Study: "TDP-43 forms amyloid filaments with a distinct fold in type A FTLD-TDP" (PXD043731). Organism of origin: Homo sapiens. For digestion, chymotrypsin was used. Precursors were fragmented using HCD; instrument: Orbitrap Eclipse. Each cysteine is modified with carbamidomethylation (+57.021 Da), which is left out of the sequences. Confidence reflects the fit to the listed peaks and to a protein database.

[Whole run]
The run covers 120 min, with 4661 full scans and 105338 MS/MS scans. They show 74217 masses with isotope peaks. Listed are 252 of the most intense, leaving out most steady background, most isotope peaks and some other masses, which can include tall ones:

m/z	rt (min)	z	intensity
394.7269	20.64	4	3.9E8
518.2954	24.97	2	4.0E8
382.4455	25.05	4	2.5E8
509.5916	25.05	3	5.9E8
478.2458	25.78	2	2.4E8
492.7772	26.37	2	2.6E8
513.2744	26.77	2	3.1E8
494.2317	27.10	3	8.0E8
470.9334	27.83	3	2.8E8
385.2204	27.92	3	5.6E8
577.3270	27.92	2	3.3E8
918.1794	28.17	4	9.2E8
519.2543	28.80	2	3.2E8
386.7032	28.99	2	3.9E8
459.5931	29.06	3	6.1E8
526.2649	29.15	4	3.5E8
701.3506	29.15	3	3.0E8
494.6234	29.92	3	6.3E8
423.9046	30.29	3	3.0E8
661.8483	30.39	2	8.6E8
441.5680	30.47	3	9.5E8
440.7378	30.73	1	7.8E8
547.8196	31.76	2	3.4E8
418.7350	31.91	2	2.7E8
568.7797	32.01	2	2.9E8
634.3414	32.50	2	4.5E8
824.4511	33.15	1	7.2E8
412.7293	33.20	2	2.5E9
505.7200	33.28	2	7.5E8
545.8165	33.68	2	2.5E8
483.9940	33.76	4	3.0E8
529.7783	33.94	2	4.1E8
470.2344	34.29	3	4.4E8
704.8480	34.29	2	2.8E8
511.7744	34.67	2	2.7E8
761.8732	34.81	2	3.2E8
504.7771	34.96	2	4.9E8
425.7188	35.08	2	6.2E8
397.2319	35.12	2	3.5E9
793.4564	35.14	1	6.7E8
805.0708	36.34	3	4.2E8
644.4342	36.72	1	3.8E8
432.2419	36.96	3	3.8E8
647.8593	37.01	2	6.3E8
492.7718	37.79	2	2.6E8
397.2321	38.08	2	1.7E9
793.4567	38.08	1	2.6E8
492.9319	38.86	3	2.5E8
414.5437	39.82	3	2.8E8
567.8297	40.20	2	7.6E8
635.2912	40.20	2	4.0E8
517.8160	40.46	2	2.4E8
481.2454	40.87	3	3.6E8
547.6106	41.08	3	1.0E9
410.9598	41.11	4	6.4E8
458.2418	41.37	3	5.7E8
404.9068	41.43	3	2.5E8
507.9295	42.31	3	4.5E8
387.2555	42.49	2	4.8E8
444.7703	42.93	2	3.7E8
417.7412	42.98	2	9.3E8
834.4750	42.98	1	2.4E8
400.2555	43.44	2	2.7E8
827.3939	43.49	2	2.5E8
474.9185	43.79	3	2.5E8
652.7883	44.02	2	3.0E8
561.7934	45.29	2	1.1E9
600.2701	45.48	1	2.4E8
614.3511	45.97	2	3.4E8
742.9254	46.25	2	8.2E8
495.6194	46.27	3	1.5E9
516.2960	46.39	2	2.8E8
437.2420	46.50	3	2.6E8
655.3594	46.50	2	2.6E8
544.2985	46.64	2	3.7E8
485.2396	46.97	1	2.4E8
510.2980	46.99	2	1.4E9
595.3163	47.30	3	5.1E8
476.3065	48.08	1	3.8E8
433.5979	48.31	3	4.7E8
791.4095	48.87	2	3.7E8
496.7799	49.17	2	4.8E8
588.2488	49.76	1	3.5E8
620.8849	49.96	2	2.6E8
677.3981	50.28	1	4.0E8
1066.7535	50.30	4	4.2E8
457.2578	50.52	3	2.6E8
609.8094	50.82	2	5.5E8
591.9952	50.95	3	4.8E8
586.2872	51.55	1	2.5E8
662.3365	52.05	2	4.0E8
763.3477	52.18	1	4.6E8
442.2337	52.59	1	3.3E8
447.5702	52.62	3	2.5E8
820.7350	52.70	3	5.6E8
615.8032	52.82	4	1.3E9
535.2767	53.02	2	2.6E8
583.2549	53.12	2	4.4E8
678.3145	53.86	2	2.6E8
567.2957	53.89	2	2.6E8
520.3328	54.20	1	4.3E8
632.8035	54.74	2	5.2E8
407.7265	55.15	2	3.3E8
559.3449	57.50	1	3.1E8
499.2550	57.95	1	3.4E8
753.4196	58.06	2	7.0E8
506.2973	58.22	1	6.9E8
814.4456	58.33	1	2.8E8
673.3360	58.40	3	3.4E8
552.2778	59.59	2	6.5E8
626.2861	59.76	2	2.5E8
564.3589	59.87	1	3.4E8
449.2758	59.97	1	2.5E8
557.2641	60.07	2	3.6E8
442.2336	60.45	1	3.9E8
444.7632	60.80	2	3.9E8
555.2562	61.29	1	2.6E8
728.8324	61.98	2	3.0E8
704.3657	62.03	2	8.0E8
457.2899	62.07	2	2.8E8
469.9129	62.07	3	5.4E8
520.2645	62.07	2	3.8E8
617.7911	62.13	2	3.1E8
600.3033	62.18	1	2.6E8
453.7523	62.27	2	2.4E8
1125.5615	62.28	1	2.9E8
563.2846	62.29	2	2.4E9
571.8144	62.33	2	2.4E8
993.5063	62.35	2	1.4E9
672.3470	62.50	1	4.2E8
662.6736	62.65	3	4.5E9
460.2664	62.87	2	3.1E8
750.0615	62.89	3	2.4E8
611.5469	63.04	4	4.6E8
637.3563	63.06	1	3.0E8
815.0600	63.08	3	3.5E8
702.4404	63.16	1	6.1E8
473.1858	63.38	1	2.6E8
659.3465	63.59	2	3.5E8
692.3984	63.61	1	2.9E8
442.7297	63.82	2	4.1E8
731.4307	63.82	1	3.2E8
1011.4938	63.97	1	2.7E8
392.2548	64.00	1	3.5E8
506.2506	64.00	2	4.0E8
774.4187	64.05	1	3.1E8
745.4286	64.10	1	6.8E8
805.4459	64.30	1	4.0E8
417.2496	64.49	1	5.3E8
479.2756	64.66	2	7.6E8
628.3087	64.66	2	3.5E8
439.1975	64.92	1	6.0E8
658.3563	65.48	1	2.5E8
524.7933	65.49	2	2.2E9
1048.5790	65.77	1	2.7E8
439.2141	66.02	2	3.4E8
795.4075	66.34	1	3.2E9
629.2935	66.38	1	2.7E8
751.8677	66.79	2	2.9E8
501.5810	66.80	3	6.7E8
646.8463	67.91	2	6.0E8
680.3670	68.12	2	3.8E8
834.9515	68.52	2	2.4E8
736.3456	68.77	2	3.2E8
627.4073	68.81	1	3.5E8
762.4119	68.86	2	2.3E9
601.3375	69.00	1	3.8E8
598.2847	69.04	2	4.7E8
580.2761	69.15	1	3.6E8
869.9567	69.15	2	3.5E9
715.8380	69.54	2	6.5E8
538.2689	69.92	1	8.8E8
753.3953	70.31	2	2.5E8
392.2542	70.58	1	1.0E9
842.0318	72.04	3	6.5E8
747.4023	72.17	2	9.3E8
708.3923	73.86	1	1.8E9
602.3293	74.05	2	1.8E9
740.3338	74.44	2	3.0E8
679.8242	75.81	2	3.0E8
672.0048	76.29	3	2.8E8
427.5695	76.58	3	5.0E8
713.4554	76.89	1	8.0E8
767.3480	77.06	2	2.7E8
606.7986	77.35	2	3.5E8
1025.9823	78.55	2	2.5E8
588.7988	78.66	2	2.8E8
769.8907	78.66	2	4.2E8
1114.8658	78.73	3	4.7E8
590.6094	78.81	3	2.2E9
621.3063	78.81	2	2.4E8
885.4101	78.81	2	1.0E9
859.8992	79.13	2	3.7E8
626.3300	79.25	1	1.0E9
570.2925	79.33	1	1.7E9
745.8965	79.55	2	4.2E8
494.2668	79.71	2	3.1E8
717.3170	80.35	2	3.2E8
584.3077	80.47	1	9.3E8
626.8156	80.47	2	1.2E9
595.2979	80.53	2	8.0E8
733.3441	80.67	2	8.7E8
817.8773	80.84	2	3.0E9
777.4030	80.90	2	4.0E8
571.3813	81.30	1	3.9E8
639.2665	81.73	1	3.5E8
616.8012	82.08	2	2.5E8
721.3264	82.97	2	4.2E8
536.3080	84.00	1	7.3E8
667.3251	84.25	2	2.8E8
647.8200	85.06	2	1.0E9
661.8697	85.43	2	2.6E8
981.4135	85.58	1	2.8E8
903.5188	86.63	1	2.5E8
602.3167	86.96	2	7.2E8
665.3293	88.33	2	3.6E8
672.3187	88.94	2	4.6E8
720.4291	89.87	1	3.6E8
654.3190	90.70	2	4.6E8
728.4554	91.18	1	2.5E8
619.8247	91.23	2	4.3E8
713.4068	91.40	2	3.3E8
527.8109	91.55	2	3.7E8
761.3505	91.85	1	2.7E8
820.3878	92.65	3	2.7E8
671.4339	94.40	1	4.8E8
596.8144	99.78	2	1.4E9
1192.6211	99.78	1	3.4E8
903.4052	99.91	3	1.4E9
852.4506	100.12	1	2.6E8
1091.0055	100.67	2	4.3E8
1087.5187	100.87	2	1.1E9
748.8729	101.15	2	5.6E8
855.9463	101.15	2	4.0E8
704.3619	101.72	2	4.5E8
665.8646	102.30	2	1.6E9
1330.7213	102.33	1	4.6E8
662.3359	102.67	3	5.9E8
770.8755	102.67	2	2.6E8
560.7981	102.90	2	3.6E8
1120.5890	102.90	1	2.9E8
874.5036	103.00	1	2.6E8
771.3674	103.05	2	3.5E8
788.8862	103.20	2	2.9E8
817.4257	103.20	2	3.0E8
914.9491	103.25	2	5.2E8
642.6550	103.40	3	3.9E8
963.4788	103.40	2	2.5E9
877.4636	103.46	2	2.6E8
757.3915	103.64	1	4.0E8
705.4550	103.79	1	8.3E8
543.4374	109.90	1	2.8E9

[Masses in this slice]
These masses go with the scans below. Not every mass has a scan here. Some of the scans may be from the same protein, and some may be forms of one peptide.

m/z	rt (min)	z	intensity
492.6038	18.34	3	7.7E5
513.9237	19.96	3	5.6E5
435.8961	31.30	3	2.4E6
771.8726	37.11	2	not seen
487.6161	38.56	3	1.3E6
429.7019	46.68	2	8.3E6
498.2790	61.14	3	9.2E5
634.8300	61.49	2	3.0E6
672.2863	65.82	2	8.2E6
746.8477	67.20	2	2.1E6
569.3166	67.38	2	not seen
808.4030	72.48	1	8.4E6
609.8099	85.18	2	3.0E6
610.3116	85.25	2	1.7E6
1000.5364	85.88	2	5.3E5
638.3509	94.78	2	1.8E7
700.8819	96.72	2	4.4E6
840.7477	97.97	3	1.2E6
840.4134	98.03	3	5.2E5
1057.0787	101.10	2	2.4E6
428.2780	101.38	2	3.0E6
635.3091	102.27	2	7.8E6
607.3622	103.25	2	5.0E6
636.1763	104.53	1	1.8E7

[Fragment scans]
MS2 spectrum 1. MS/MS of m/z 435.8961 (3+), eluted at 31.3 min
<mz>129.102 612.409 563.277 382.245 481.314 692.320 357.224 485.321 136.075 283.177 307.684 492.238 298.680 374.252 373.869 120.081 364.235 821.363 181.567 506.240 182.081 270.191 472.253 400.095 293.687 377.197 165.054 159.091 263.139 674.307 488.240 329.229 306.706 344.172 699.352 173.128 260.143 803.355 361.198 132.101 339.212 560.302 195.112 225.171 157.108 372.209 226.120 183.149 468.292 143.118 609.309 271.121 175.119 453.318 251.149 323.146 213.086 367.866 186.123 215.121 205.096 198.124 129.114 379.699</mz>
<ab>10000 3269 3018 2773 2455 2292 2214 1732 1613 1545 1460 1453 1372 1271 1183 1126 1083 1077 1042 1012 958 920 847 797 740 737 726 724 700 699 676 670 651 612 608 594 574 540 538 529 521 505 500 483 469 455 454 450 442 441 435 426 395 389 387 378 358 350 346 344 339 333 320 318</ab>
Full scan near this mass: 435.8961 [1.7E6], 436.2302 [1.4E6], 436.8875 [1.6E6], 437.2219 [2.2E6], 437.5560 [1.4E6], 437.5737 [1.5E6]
Peak assignments: 129.11 a1; 159.09 imm. W; 205.10 y1; 270.19 b2; 298.68 b5-18^2; 307.68 b5^2; 329.23 a3; 339.21 b3-18; 344.17 y2-17; 357.22 b3; 361.20 y2; 372.21 b6^2; 468.29 b4-17; 485.32 b4; 492.24 y3; 563.28 y4; 674.31 y5-18; 692.32 y5; 803.36 y6-18; 821.36 y6
Candidates, best first:
1. RISKEEAMRW, 0.99
Protein: Large ribosomal subunit protein uL5 (RPL11, P62913)

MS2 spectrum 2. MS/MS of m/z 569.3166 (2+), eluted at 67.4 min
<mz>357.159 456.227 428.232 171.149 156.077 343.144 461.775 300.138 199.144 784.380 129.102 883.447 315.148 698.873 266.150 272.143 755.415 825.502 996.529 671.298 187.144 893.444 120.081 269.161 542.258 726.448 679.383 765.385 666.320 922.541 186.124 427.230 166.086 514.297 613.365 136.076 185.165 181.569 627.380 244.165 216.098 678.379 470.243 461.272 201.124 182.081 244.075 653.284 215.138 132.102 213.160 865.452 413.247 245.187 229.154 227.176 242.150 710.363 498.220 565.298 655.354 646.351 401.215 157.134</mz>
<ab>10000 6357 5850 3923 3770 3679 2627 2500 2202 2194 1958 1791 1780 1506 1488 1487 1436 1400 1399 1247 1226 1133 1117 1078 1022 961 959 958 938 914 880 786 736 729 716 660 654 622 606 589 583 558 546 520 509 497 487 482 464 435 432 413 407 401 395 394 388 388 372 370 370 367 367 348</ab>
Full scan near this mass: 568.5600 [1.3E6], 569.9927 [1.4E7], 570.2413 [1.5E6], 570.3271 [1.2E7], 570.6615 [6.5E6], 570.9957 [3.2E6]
Peak assignments: 132.10 y1; 227.18 y2-18; 244.17 a3; 245.19 y2; 655.35 y6-17; 666.32 b7; 765.39 b8; 865.45 a9; 893.44 b9
Candidates, best first:
1. GLTHGEAVQLL, 0.35
Protein: Protein scribble homolog (SCRIB, Q14160), if the peptide is right

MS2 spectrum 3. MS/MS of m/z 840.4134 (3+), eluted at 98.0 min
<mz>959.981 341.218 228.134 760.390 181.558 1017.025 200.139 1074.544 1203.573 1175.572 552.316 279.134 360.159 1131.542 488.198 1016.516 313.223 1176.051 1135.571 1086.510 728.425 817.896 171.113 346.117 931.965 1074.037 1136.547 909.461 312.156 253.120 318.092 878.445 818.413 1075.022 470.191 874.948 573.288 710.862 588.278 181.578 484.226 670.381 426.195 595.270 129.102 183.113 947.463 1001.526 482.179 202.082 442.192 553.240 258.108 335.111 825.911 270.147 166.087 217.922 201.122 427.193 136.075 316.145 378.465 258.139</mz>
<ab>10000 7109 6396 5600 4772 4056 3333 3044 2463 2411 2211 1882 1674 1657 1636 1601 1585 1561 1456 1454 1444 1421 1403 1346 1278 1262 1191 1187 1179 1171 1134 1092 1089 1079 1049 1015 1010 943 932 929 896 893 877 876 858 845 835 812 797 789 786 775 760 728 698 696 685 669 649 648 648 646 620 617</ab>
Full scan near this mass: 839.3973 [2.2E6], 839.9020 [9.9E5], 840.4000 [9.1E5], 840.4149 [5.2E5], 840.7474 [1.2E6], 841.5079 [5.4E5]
Peak assignments: 136.08 imm. Y; 171.11 b2; 318.09 SDD internal; 470.19 b5-18; 488.20 b5; 552.32 y4; 710.86 y11^2; 760.39 y12^2; 817.90 y13^2; 909.46 y7; 959.98 y16^2; 1016.52 y17^2; 1074.04 y18^2; 1074.54 y18^2 iso1; 1131.54 y19^2; 1135.57 y9; 1203.57 y21^2
Candidates, best first:
1. LGSDDIGNIDVREPELEDLTRY, 0.99
Protein: E3 SUMO-protein ligase RanBP2 (RANBP2, P49792)

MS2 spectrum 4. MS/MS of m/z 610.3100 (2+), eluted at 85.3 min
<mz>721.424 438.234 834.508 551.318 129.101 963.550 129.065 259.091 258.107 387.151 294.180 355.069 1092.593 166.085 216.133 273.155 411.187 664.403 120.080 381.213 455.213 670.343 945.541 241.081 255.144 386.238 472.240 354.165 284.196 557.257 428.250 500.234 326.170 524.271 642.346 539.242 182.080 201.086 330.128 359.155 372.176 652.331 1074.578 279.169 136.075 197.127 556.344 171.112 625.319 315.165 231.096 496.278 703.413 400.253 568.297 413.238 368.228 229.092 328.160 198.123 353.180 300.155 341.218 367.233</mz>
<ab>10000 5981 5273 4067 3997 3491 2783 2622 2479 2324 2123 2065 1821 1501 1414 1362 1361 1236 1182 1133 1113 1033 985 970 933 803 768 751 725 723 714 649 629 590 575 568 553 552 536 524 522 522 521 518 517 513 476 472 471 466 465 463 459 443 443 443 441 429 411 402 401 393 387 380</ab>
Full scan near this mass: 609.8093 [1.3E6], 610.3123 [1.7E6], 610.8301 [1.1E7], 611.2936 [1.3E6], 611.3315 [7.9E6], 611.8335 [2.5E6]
Peak assignments: 120.08 imm. F; 166.09 y1; 229.09 b2; 279.17 y2; 328.16 b3
Candidates, best first:
1. NNVELNAGQIF via the M+1 peak, 0.30
Protein: Neutral amino acid transporter A (SLC1A4, P43007), if the peptide is right

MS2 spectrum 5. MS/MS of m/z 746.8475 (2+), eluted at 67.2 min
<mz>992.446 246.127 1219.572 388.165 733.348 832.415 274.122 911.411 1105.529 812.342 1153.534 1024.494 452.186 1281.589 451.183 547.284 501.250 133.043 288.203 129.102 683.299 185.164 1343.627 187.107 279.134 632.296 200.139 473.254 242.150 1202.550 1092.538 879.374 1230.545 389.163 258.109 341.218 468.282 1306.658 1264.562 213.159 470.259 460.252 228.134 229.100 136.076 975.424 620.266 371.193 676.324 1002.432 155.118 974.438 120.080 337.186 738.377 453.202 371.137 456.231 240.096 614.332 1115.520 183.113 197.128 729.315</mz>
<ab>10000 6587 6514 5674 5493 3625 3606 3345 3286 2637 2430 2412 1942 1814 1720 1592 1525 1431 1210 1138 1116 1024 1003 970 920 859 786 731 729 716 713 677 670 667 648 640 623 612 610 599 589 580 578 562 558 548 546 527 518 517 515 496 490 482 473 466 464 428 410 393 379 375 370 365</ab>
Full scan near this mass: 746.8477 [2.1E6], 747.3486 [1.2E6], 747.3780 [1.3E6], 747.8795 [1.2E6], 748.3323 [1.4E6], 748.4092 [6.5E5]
Peak assignments: 133.04 a1; 200.14 LN-28 internal; 228.13 LN internal; 246.13 a2; 274.12 b2; 288.20 y2; 371.14 b3-17; 388.17 b3; 460.25 y4; 473.25 a4; 501.25 b4; 547.28 y5; 676.32 y6; 733.35 y7; 832.42 y8; 974.44 y9-18; 975.42 y9-17; 992.45 y9; 1105.53 y10; 1202.55 y11-17; 1219.57 y11
Candidates, best first:
1. CLNICVGESGDRL, 0.99
Protein: Large ribosomal subunit protein uL5 (RPL11, P62913)
Another precursor seems to contribute: VLQELVETERDY, charge 2, m/z 747.38; its peaks: 213.16 b2; 341.22 b3; 470.26 b4; 683.30 y5; 812.34 y6; 911.41 y7; 1024.49 y8; 1153.53 y9; 1281.59 y10

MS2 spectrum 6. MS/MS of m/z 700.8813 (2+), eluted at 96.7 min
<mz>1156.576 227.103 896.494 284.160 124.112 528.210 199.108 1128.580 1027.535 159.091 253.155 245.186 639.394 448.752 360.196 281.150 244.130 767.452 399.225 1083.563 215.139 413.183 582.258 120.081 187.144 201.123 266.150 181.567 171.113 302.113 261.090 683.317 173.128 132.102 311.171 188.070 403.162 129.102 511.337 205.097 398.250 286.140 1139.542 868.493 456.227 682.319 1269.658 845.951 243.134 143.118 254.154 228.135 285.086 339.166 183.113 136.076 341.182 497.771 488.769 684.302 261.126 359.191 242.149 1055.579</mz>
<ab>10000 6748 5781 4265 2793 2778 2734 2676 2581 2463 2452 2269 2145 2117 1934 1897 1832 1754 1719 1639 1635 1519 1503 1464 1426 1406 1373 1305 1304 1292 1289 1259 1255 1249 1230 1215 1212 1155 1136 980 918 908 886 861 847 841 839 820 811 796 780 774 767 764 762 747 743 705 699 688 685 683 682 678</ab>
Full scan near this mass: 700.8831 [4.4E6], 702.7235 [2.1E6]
Peak assignments: 132.10 y1; 245.19 y2; 398.25 b3; 448.75 b7^2; 511.34 b4; 639.39 b5; 767.45 b6; 896.49 b7; 1027.54 b8; 1128.58 a9; 1139.54 b9-17; 1156.58 b9; 1269.66 b10
Candidates, best first:
1. RLQLQQEMELL, 0.99
Protein: Serine/threonine-protein kinase TAO3 (TAOK3, Q9H2K8)

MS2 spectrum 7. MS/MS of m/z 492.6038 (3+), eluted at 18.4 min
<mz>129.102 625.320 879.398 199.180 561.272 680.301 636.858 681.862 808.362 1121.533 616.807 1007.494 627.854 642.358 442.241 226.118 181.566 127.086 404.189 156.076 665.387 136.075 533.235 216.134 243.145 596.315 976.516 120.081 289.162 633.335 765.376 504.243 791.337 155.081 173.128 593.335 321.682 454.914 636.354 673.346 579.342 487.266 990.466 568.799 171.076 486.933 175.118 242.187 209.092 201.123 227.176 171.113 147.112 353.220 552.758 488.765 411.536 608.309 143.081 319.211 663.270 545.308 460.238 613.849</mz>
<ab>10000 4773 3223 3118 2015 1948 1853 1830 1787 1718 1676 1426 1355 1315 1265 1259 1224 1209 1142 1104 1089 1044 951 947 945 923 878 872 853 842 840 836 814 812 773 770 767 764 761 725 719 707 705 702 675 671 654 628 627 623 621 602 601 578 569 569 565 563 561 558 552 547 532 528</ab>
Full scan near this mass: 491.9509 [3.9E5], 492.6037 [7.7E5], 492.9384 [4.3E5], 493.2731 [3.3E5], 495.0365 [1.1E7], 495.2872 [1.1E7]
Peak assignments: 120.08 imm. F; 199.18 a2; 227.18 b2; 242.19 LK internal; 243.15 KN internal; 289.16 y2; 404.19 y3; 442.24 NKAQ internal; 454.91 y11^3; 486.93 parent-17^3; 487.27 parent-17^3 iso1; 533.24 y4; 552.76 y9-17^2; 561.27 y9^2; 616.81 y10-17^2; 625.32 y10^2; 663.27 y5-17; 673.35 y11-17^2; 680.30 y5; 681.86 y11^2; 791.34 y6-17; 808.36 y6; 879.40 y7; 990.47 y8-17; 1007.49 y8; 1121.53 y9
Candidates, best first:
1. LLKNKAQFEDRN, 0.99
Protein: Protein dpy-30 homolog (DPY30, Q9C005)

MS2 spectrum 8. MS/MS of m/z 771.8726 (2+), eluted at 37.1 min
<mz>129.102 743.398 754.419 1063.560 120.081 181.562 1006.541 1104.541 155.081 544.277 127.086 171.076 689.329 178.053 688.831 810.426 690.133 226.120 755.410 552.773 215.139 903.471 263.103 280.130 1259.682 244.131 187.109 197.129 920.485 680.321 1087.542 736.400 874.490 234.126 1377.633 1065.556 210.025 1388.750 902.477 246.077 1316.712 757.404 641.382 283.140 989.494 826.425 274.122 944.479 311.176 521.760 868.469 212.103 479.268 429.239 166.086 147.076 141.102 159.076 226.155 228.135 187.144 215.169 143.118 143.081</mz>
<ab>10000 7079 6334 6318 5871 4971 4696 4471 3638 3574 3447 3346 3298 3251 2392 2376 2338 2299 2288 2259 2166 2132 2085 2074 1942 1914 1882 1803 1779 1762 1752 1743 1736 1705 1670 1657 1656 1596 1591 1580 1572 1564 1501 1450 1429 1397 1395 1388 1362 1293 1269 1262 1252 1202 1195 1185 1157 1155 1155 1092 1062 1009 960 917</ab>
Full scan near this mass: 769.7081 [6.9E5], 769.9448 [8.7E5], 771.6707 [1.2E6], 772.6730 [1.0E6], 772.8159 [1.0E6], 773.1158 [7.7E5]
Peak assignments: 120.08 imm. F; 166.09 y1; 215.14 a2; 263.10 y2-17; 280.13 y2; 552.77 b9^2; 641.38 b5; 680.32 b12-17^2; 688.83 b12^2; 689.33 b12^2 iso1; 755.41 b6; 874.49 a7; 902.48 b7; 1104.54 b9
Candidates, best first:
1. ELRKNNFSDTGNF via the M+1 peak, 0.99
Protein: Large ribosomal subunit protein uL5 (RPL11, P62913)

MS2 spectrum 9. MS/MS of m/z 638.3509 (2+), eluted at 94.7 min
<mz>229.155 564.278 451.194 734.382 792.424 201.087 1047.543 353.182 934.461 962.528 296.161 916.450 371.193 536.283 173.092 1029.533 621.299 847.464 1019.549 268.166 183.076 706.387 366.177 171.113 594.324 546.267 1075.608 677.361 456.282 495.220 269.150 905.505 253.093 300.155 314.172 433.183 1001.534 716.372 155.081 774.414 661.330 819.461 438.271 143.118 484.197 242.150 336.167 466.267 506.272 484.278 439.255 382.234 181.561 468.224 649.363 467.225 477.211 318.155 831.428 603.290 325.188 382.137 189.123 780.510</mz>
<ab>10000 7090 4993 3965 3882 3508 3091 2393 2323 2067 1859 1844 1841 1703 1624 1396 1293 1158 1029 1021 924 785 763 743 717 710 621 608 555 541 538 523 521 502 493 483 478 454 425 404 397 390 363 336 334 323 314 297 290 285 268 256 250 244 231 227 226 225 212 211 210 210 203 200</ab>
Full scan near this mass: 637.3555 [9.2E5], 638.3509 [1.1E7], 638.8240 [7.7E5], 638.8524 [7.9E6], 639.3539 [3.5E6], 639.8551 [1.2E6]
Peak assignments: 143.12 IG-28 internal; 171.11 IG internal; 173.09 a2; 183.08 b2-18; 201.09 b2; 229.16 y2; 242.15 AIG internal; 253.09 HD internal; 268.17 GLP internal; 296.16 b3-18; 314.17 b3; 318.16 PTH-18 internal; 336.17 PTH internal; 353.18 b4-18; 366.18 HDL internal; 371.19 b4; 439.26 y4-18; 451.19 PTHD internal; 456.28 a5; 466.27 b5-18; 467.23 THDL internal; 484.28 b5; 564.28 PTHDL internal; 594.32 y5; 661.33 PTHDLP internal; 677.36 y6-18; 774.41 y7-18; 792.42 y7; 905.51 y8; 916.45 b9-18; 934.46 b9; 962.53 y9; 1019.55 a10; 1029.53 b10-18; 1047.54 b10; 1075.61 y10
Candidates, best first:
1. EAIGLPTHDLPL, 0.99
Protein: Neutral amino acid transporter A (SLC1A4, P43007)

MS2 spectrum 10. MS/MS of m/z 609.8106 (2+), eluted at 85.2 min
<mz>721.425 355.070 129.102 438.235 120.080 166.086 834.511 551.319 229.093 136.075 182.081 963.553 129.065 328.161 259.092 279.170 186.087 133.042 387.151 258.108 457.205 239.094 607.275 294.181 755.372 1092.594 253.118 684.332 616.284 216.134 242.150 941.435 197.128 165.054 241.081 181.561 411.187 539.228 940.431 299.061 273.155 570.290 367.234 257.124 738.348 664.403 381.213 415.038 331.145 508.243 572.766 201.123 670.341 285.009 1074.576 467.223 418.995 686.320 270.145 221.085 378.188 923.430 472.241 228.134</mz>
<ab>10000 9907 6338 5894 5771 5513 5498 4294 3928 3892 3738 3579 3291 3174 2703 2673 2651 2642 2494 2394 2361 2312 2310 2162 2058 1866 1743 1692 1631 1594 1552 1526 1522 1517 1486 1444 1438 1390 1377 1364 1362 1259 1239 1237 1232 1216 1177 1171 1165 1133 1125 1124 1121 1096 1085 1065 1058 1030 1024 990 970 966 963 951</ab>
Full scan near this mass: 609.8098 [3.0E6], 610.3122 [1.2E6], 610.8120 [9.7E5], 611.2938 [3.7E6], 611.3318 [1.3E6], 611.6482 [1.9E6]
Peak assignments: 120.08 imm. F; 166.09 y1; 229.09 b2; 257.12 AGQ internal; 279.17 y2; 328.16 b3; 457.21 b4; 570.29 b5; 684.33 b6; 738.35 b7-17; 755.37 b7; 923.43 b9-17
Candidates, best first:
1. NNVELNAGQIF, 0.99
Protein: Neutral amino acid transporter A (SLC1A4, P43007)

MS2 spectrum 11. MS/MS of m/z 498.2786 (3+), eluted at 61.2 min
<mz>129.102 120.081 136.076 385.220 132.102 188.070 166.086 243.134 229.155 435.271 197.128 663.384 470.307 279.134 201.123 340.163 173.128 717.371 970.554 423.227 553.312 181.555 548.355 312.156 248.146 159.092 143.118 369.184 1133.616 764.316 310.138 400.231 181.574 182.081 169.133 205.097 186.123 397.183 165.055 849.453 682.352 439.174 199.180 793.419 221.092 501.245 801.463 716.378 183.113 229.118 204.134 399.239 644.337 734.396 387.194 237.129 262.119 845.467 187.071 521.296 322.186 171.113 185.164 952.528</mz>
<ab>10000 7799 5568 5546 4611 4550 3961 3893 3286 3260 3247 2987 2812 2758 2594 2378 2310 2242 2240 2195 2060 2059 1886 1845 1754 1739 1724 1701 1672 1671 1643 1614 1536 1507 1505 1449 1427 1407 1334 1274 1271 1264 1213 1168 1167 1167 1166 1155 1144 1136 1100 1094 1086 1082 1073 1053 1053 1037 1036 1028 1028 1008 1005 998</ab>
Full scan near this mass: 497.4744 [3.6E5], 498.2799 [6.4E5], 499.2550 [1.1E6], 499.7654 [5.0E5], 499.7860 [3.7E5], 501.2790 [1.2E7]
Peak assignments: 120.08 imm. F; 129.10 b2^2; 166.09 y1; 322.19 y2; 435.27 y3; 548.36 y4; 663.38 y5; 849.45 y7
Candidates, best first:
1. KKLGSEGEDLIRF via the M+1 peak, 0.99
Protein: Neutral amino acid transporter A (SLC1A4, P43007)

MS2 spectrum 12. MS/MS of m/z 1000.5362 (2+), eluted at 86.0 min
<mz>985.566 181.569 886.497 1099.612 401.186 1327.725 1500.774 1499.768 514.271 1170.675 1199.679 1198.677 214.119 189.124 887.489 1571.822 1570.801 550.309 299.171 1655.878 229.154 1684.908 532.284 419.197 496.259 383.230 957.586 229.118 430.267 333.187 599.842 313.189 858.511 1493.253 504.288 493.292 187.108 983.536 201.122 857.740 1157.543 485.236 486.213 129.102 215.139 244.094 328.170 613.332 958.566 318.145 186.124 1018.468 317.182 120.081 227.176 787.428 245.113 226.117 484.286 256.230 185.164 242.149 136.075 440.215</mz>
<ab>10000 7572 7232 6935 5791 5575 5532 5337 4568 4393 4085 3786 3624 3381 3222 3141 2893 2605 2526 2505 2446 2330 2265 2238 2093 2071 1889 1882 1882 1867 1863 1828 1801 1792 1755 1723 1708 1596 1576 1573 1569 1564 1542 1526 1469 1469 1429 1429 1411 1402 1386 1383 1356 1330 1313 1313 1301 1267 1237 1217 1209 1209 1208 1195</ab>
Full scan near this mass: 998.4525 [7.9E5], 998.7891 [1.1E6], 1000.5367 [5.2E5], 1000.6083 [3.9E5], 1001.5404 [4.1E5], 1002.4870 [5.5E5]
Peak assignments: 185.16 a2; 189.12 y2; 242.15 y3-18; 244.09 GDA internal; 299.17 y4-18; 313.19 VVN internal; 317.18 y4; 430.27 y5; 484.29 b4; 550.31 b10^2; 599.84 b11^2; 787.43 b7; 886.50 b8; 985.57 b9; 1099.61 b10; 1170.68 a11; 1198.68 b11; 1199.68 b11 iso1; 1327.73 b12; 1499.77 b14; 1500.77 b14 iso1; 1570.80 b15
Candidates, best first:
1. IVDRTTTVVNVEGDALGAGI, 0.99
Protein: Neutral amino acid transporter A (SLC1A4, P43007)

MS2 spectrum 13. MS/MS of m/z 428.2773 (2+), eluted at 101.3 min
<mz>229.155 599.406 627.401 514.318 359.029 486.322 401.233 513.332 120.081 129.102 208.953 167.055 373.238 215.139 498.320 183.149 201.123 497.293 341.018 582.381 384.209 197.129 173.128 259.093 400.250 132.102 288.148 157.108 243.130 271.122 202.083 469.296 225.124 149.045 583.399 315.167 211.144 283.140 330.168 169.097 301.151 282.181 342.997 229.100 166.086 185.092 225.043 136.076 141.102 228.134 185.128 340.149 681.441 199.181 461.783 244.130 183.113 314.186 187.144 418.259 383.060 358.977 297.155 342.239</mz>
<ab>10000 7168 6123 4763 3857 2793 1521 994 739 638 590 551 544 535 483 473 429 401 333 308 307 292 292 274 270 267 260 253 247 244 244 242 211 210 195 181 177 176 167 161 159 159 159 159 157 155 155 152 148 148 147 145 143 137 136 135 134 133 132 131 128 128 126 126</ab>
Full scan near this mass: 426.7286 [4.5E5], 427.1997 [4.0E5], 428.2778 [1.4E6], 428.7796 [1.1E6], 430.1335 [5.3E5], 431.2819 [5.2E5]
Peak assignments: 132.10 y1; 211.14 y2-18; 229.16 y2; 271.12 b2-17; 288.15 b2; 342.24 y3; 373.24 a3; 384.21 b3-17; 401.23 b3; 486.32 a4; 497.29 b4-17; 514.32 b4; 599.41 a5; 627.40 b5
Candidates, best first:
1. RMIILPL, 0.90
Protein: Neutral amino acid transporter A (SLC1A4, P43007) (or a close relative)

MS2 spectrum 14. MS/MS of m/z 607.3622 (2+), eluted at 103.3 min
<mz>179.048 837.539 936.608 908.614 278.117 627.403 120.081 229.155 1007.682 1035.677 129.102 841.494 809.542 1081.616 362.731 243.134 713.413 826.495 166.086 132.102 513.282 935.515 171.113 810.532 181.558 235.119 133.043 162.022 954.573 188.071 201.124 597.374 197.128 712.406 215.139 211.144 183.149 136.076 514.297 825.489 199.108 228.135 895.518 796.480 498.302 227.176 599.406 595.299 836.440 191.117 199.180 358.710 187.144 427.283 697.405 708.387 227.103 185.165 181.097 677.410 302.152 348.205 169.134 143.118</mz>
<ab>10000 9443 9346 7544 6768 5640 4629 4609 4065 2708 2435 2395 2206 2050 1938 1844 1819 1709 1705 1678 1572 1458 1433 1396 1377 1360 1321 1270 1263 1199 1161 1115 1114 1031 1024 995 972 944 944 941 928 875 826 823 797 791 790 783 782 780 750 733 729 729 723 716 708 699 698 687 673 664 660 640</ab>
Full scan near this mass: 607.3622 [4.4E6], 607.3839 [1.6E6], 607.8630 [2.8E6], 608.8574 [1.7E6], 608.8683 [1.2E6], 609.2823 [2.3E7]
Peak assignments: 133.04 imm. C(cam); 179.05 y1; 278.12 y2; 362.73 b6^2; 599.41 a5; 627.40 b5; 809.54 a7; 837.54 b7; 908.61 a8; 936.61 b8; 1007.68 a9; 1035.68 b9
Candidates, best first:
1. RMIILPLVVC, 0.99
Protein: Neutral amino acid transporter A (SLC1A4, P43007) (or a close relative)

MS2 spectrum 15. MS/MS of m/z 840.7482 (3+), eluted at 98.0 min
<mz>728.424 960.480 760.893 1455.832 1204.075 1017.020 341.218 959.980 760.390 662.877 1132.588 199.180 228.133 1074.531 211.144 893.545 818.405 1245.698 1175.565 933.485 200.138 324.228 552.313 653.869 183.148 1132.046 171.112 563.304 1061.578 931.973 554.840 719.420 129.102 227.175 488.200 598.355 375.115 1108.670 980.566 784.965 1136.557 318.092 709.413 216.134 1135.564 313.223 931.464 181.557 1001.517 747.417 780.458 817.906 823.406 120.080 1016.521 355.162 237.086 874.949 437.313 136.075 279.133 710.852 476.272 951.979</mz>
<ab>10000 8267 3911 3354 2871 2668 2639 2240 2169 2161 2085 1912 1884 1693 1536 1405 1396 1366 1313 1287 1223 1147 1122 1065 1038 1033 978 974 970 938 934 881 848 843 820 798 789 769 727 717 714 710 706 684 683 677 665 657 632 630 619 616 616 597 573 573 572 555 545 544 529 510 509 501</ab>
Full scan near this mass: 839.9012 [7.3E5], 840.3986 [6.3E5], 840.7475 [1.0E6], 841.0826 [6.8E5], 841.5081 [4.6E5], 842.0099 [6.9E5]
Peak assignments: 136.08 imm. Y; 171.11 b2; 355.16 b4-18; 488.20 b5; 552.31 y4; 710.85 y11^2; 760.39 y12^2; 760.89 y12^2 iso1; 817.91 y13^2; 818.41 y13^2 iso1; 931.46 y15^2; 931.97 y15^2 iso1; 959.98 y16^2; 960.48 y16^2 iso1; 1016.52 y17^2; 1017.02 y17^2 iso1; 1135.56 y9; 1136.56 y9 iso1
Candidates, best first:
1. LGSDDIGNIDVREPELEDLTRY via the M+1 peak, 0.75
2. LGSDDIGN(deam)IDVREPELEDLTRY, 0.15
The extra dalton could be deamidation or an isotope peak.
Protein: E3 SUMO-protein ligase RanBP2 (RANBP2, P49792)

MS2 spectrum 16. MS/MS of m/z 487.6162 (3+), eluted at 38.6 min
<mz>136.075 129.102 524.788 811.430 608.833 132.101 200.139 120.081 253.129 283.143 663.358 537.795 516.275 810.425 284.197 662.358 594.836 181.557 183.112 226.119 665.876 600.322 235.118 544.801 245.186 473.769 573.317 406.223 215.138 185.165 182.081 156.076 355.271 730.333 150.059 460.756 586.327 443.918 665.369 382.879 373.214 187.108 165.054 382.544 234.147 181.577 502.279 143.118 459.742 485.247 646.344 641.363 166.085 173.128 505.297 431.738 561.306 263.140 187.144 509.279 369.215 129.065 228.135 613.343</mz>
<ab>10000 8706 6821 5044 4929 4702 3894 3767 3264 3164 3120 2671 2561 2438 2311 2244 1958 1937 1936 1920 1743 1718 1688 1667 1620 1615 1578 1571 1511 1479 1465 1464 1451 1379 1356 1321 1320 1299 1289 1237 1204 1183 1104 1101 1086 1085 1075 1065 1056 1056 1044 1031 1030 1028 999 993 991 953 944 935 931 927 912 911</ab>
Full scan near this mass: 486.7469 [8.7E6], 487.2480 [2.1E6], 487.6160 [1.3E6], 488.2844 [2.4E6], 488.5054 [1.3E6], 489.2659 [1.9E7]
Peak assignments: 132.10 y1; 245.19 y2; 369.22 y10^3; 460.76 b8^2; 485.25 b4; 516.28 b9-17^2; 524.79 b9^2; 573.32 b10^2; 600.32 b11-17^2; 608.83 b11^2; 613.34 b5; 665.37 b12^2; 665.88 b12^2 iso1
Candidates, best first:
1. RAQEKHGLQPALL, 0.99
Protein: E3 SUMO-protein ligase RanBP2 (RANBP2, P49792) (or a close relative)

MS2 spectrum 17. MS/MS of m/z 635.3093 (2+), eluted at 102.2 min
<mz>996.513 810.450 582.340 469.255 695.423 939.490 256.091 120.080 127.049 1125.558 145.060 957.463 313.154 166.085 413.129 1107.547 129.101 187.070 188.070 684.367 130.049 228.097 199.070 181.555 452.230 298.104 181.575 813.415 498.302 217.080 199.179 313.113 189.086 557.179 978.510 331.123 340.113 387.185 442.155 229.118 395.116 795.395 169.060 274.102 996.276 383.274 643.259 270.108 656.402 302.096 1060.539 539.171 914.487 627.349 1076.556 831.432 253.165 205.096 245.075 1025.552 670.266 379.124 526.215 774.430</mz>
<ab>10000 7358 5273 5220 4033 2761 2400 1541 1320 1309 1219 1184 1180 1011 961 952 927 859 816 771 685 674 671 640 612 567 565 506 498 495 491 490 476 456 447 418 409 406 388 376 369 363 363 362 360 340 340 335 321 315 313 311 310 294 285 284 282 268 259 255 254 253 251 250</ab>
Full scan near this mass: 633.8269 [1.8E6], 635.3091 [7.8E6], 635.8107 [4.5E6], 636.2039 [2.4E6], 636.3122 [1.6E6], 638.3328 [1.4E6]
Peak assignments: 120.08 imm. F; 127.05 b2-18; 145.06 b2; 166.09 y1; 169.06 EG-18 internal; 187.07 EG internal; 189.09 SE-28 internal; 199.07 SE-18 internal; 217.08 SE internal; 229.12 DL internal; 245.08 ED internal; 256.09 b3-18; 274.10 b3; 302.10 GED internal; 313.11 b4-18; 313.15 y2; 331.12 b4; 383.27 LIR internal; 442.16 b5-18; 452.23 y3-17; 469.26 y3; 498.30 DLIR internal; 557.18 b6-18; 582.34 y4; 670.27 b7-18; 695.42 y5; 810.45 y6; 939.49 y7; 957.46 b9; 978.51 y8-18; 996.51 y8; 1107.55 y9-18; 1125.56 y9
Candidates, best first:
1. GSEGEDLIRFF, 0.99
Protein: Neutral amino acid transporter A (SLC1A4, P43007)

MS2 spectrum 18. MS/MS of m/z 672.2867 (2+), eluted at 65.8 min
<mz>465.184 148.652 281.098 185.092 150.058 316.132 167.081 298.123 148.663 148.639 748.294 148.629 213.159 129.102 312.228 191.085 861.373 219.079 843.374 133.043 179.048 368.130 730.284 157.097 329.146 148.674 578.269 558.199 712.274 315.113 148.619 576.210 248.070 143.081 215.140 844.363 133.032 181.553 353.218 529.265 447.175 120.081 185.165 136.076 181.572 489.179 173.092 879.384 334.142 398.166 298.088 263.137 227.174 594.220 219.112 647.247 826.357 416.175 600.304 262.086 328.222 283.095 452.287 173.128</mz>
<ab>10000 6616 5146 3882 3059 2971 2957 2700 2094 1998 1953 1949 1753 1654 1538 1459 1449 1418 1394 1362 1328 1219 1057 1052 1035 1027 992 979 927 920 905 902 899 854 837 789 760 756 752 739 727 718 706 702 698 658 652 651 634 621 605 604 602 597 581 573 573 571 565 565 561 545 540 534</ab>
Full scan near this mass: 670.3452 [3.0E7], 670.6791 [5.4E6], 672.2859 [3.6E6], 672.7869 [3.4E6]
Peak assignments: 133.04 imm. C(cam); 150.06 y1; 173.09 b2; 281.10 y2; 298.12 PSM-18 internal; 315.11 b3-18; 316.13 PSM internal; 368.13 y3; 447.18 y4-18; 465.18 y4; 489.18 b5-18; 576.21 b6-18; 578.27 y5; 594.22 b6; 647.25 b7-18; 748.29 b8-18; 861.37 b9-18; 879.38 b9
Candidates, best first:
1. ATCSSSATLPSMM, 0.99
Protein: Neutral amino acid transporter A (SLC1A4, P43007)

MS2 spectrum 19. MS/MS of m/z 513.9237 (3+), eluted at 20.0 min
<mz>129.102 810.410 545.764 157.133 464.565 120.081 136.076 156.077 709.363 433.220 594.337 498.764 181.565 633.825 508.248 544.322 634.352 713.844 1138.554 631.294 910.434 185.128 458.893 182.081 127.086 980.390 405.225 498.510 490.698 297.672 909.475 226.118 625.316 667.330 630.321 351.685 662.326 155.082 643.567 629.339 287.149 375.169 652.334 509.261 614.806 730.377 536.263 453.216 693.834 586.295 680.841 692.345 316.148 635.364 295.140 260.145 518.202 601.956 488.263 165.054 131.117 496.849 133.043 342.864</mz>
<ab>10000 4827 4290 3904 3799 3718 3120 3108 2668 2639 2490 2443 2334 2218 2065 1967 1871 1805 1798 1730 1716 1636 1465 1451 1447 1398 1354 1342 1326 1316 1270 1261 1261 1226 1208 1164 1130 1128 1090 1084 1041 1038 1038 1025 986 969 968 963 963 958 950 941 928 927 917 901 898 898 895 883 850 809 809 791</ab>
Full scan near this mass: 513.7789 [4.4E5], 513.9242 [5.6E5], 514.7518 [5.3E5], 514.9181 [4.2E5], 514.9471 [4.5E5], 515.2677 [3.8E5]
Peak assignments: 133.04 imm. C(cam); 136.08 imm. Y; 182.08 y1; 297.67 y5^2; 316.15 b5^2; 508.25 parent-17^3; 518.20 CKND internal; 594.34 y5; 625.32 y11-17^2; 633.83 y11^2; 709.36 y6; 713.84 y12^2; 810.41 y7; 909.48 y8; 1138.55 y10
Candidates, best first:
1. LCKNDVTDGRAKY, 0.99
Protein: E3 SUMO-protein ligase RanBP2 (RANBP2, P49792) (or a close relative)

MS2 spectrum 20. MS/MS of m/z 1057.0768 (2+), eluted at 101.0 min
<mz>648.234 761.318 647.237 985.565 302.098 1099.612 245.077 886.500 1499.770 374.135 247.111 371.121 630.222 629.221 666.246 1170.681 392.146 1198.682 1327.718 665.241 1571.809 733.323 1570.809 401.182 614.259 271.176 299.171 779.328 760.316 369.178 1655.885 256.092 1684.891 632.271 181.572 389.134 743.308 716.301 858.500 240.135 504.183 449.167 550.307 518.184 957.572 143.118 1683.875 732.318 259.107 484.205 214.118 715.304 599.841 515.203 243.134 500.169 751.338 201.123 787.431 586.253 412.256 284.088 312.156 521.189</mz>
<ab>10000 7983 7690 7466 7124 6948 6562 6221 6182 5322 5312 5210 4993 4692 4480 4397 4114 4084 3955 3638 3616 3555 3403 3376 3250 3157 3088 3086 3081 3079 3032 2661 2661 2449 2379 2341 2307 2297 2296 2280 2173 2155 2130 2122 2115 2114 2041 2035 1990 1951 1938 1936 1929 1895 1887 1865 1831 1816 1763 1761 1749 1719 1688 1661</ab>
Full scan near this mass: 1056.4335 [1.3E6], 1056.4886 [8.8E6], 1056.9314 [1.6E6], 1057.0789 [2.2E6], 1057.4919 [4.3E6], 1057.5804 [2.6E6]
Against scan 12, this peptide measures about 113.08 Da heavier. Shared peaks include that scan's b9, b10, b10^2, b11, b11^2, b12, b14 and b15.
Peak assignments: 284.09 EGD-18 internal; 299.17 LGAG internal; 302.10 EGD internal; 412.26 VVNV internal; 550.31 b10^2; 599.84 b11^2; 787.43 b7; 858.50 a8; 886.50 b8; 957.57 a9; 985.57 b9; 1099.61 b10; 1170.68 a11; 1198.68 b11; 1327.72 b12; 1499.77 b14; 1570.81 b15; 1571.81 b15 iso1; 1683.88 b16; 1684.89 b16 iso1
Candidates, best first:
1. IVDRTTTVVNVEGDALGAGIL, 0.90
Protein: Neutral amino acid transporter A (SLC1A4, P43007)

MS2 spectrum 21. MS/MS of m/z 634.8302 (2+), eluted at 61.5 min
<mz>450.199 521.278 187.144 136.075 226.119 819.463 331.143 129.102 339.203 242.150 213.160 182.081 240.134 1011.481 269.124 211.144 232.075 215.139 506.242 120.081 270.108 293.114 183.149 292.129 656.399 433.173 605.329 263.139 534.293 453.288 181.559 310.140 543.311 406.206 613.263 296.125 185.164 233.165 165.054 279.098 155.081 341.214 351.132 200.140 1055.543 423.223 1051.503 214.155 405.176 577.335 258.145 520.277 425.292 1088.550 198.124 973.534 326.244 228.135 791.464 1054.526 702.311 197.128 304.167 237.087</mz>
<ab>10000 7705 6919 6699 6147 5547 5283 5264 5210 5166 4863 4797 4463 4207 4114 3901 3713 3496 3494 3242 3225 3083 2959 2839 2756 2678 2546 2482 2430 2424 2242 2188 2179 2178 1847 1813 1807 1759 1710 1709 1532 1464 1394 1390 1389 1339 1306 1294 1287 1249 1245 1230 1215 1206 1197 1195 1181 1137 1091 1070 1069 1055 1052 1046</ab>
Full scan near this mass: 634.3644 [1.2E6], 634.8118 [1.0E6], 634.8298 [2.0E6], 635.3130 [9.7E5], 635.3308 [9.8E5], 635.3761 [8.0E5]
Peak assignments: 136.08 imm. Y; 182.08 y1; 187.14 a2; 197.13 b2-18; 215.14 b2; 269.12 PGN internal; 279.10 y2-17; 296.13 y2; 433.17 y4-17; 450.20 y4; 534.29 KELY internal; 543.31 b5; 613.26 y5; 656.40 b6; 791.46 a7; 819.46 b7; 973.53 b9; 1054.53 y9
Candidates, best first:
1. TLAKELYPGNY, 0.99
Protein: NAD-dependent protein deacetylase sirtuin-3, mitochondrial (SIRT3, Q9NTG7)

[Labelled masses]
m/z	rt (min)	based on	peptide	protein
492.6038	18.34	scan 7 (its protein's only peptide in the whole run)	LLKNKAQFEDRN	DPY30 (rests on one peptide)
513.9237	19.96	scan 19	LCKNDVTDGRAKY	RANBP2 (or a close relative)
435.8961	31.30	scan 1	RISKEEAMRW	RPL11
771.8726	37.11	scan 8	ELRKNNFSDTGNF via the M+1 peak	RPL11
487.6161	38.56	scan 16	RAQEKHGLQPALL	RANBP2 (or a close relative)
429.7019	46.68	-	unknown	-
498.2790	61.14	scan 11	KKLGSEGEDLIRF via the M+1 peak	SLC1A4
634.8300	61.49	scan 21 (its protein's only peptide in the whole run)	TLAKELYPGNY	SIRT3 (rests on one peptide)
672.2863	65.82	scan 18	ATCSSSATLPSMM	SLC1A4
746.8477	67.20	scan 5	CLNICVGESGDRL	RPL11
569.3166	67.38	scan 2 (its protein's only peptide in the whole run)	GLTHGEAVQLL (only a guess)	SCRIB, if the peptide is right (rests on one peptide)
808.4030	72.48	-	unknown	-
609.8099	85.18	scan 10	NNVELNAGQIF	SLC1A4
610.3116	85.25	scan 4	NNVELNAGQIF via the M+1 peak (only a guess)	SLC1A4, if the peptide is right
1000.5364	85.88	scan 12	IVDRTTTVVNVEGDALGAGI	SLC1A4
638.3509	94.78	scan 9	EAIGLPTHDLPL	SLC1A4
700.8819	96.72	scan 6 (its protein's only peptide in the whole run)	RLQLQQEMELL	TAOK3 (rests on one peptide)
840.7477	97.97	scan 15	LGSDDIGNIDVREPELEDLTRY via the M+1 peak (uncertain)	RANBP2
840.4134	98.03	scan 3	LGSDDIGNIDVREPELEDLTRY	RANBP2
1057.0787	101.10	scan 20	IVDRTTTVVNVEGDALGAGIL	SLC1A4
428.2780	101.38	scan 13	RMIILPL	SLC1A4 (or a close relative)
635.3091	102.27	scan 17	GSEGEDLIRFF	SLC1A4
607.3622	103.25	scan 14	RMIILPLVVC	SLC1A4 (or a close relative)
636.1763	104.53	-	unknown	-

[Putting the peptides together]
- Scans 1, 5 and 8: 3 peptides of Large ribosomal subunit protein uL5 (RPL11, P62913). These scans cover residues 21-33, 93-105 and 156-165 of its 178 residues.
- Scans 3, 15, 16 and 19: 3 peptides of E3 SUMO-protein ligase RanBP2 (RANBP2, P49792). These scans cover residues 104-116, 401-422 and 563-575 of its 3224 residues. 2 of the peptides could also come from a close relative.
- Scans 9, 10, 11, 12, 13, 14, 17, 18 and 20: 9 peptides of Neutral amino acid transporter A (SLC1A4, P43007). These scans cover residues 87-96, 238-251, 341-353, 397-407, 436-447 and 454-474 of its 532 residues. 2 of the peptides could also come from a close relative. Scan 4 may belong here too.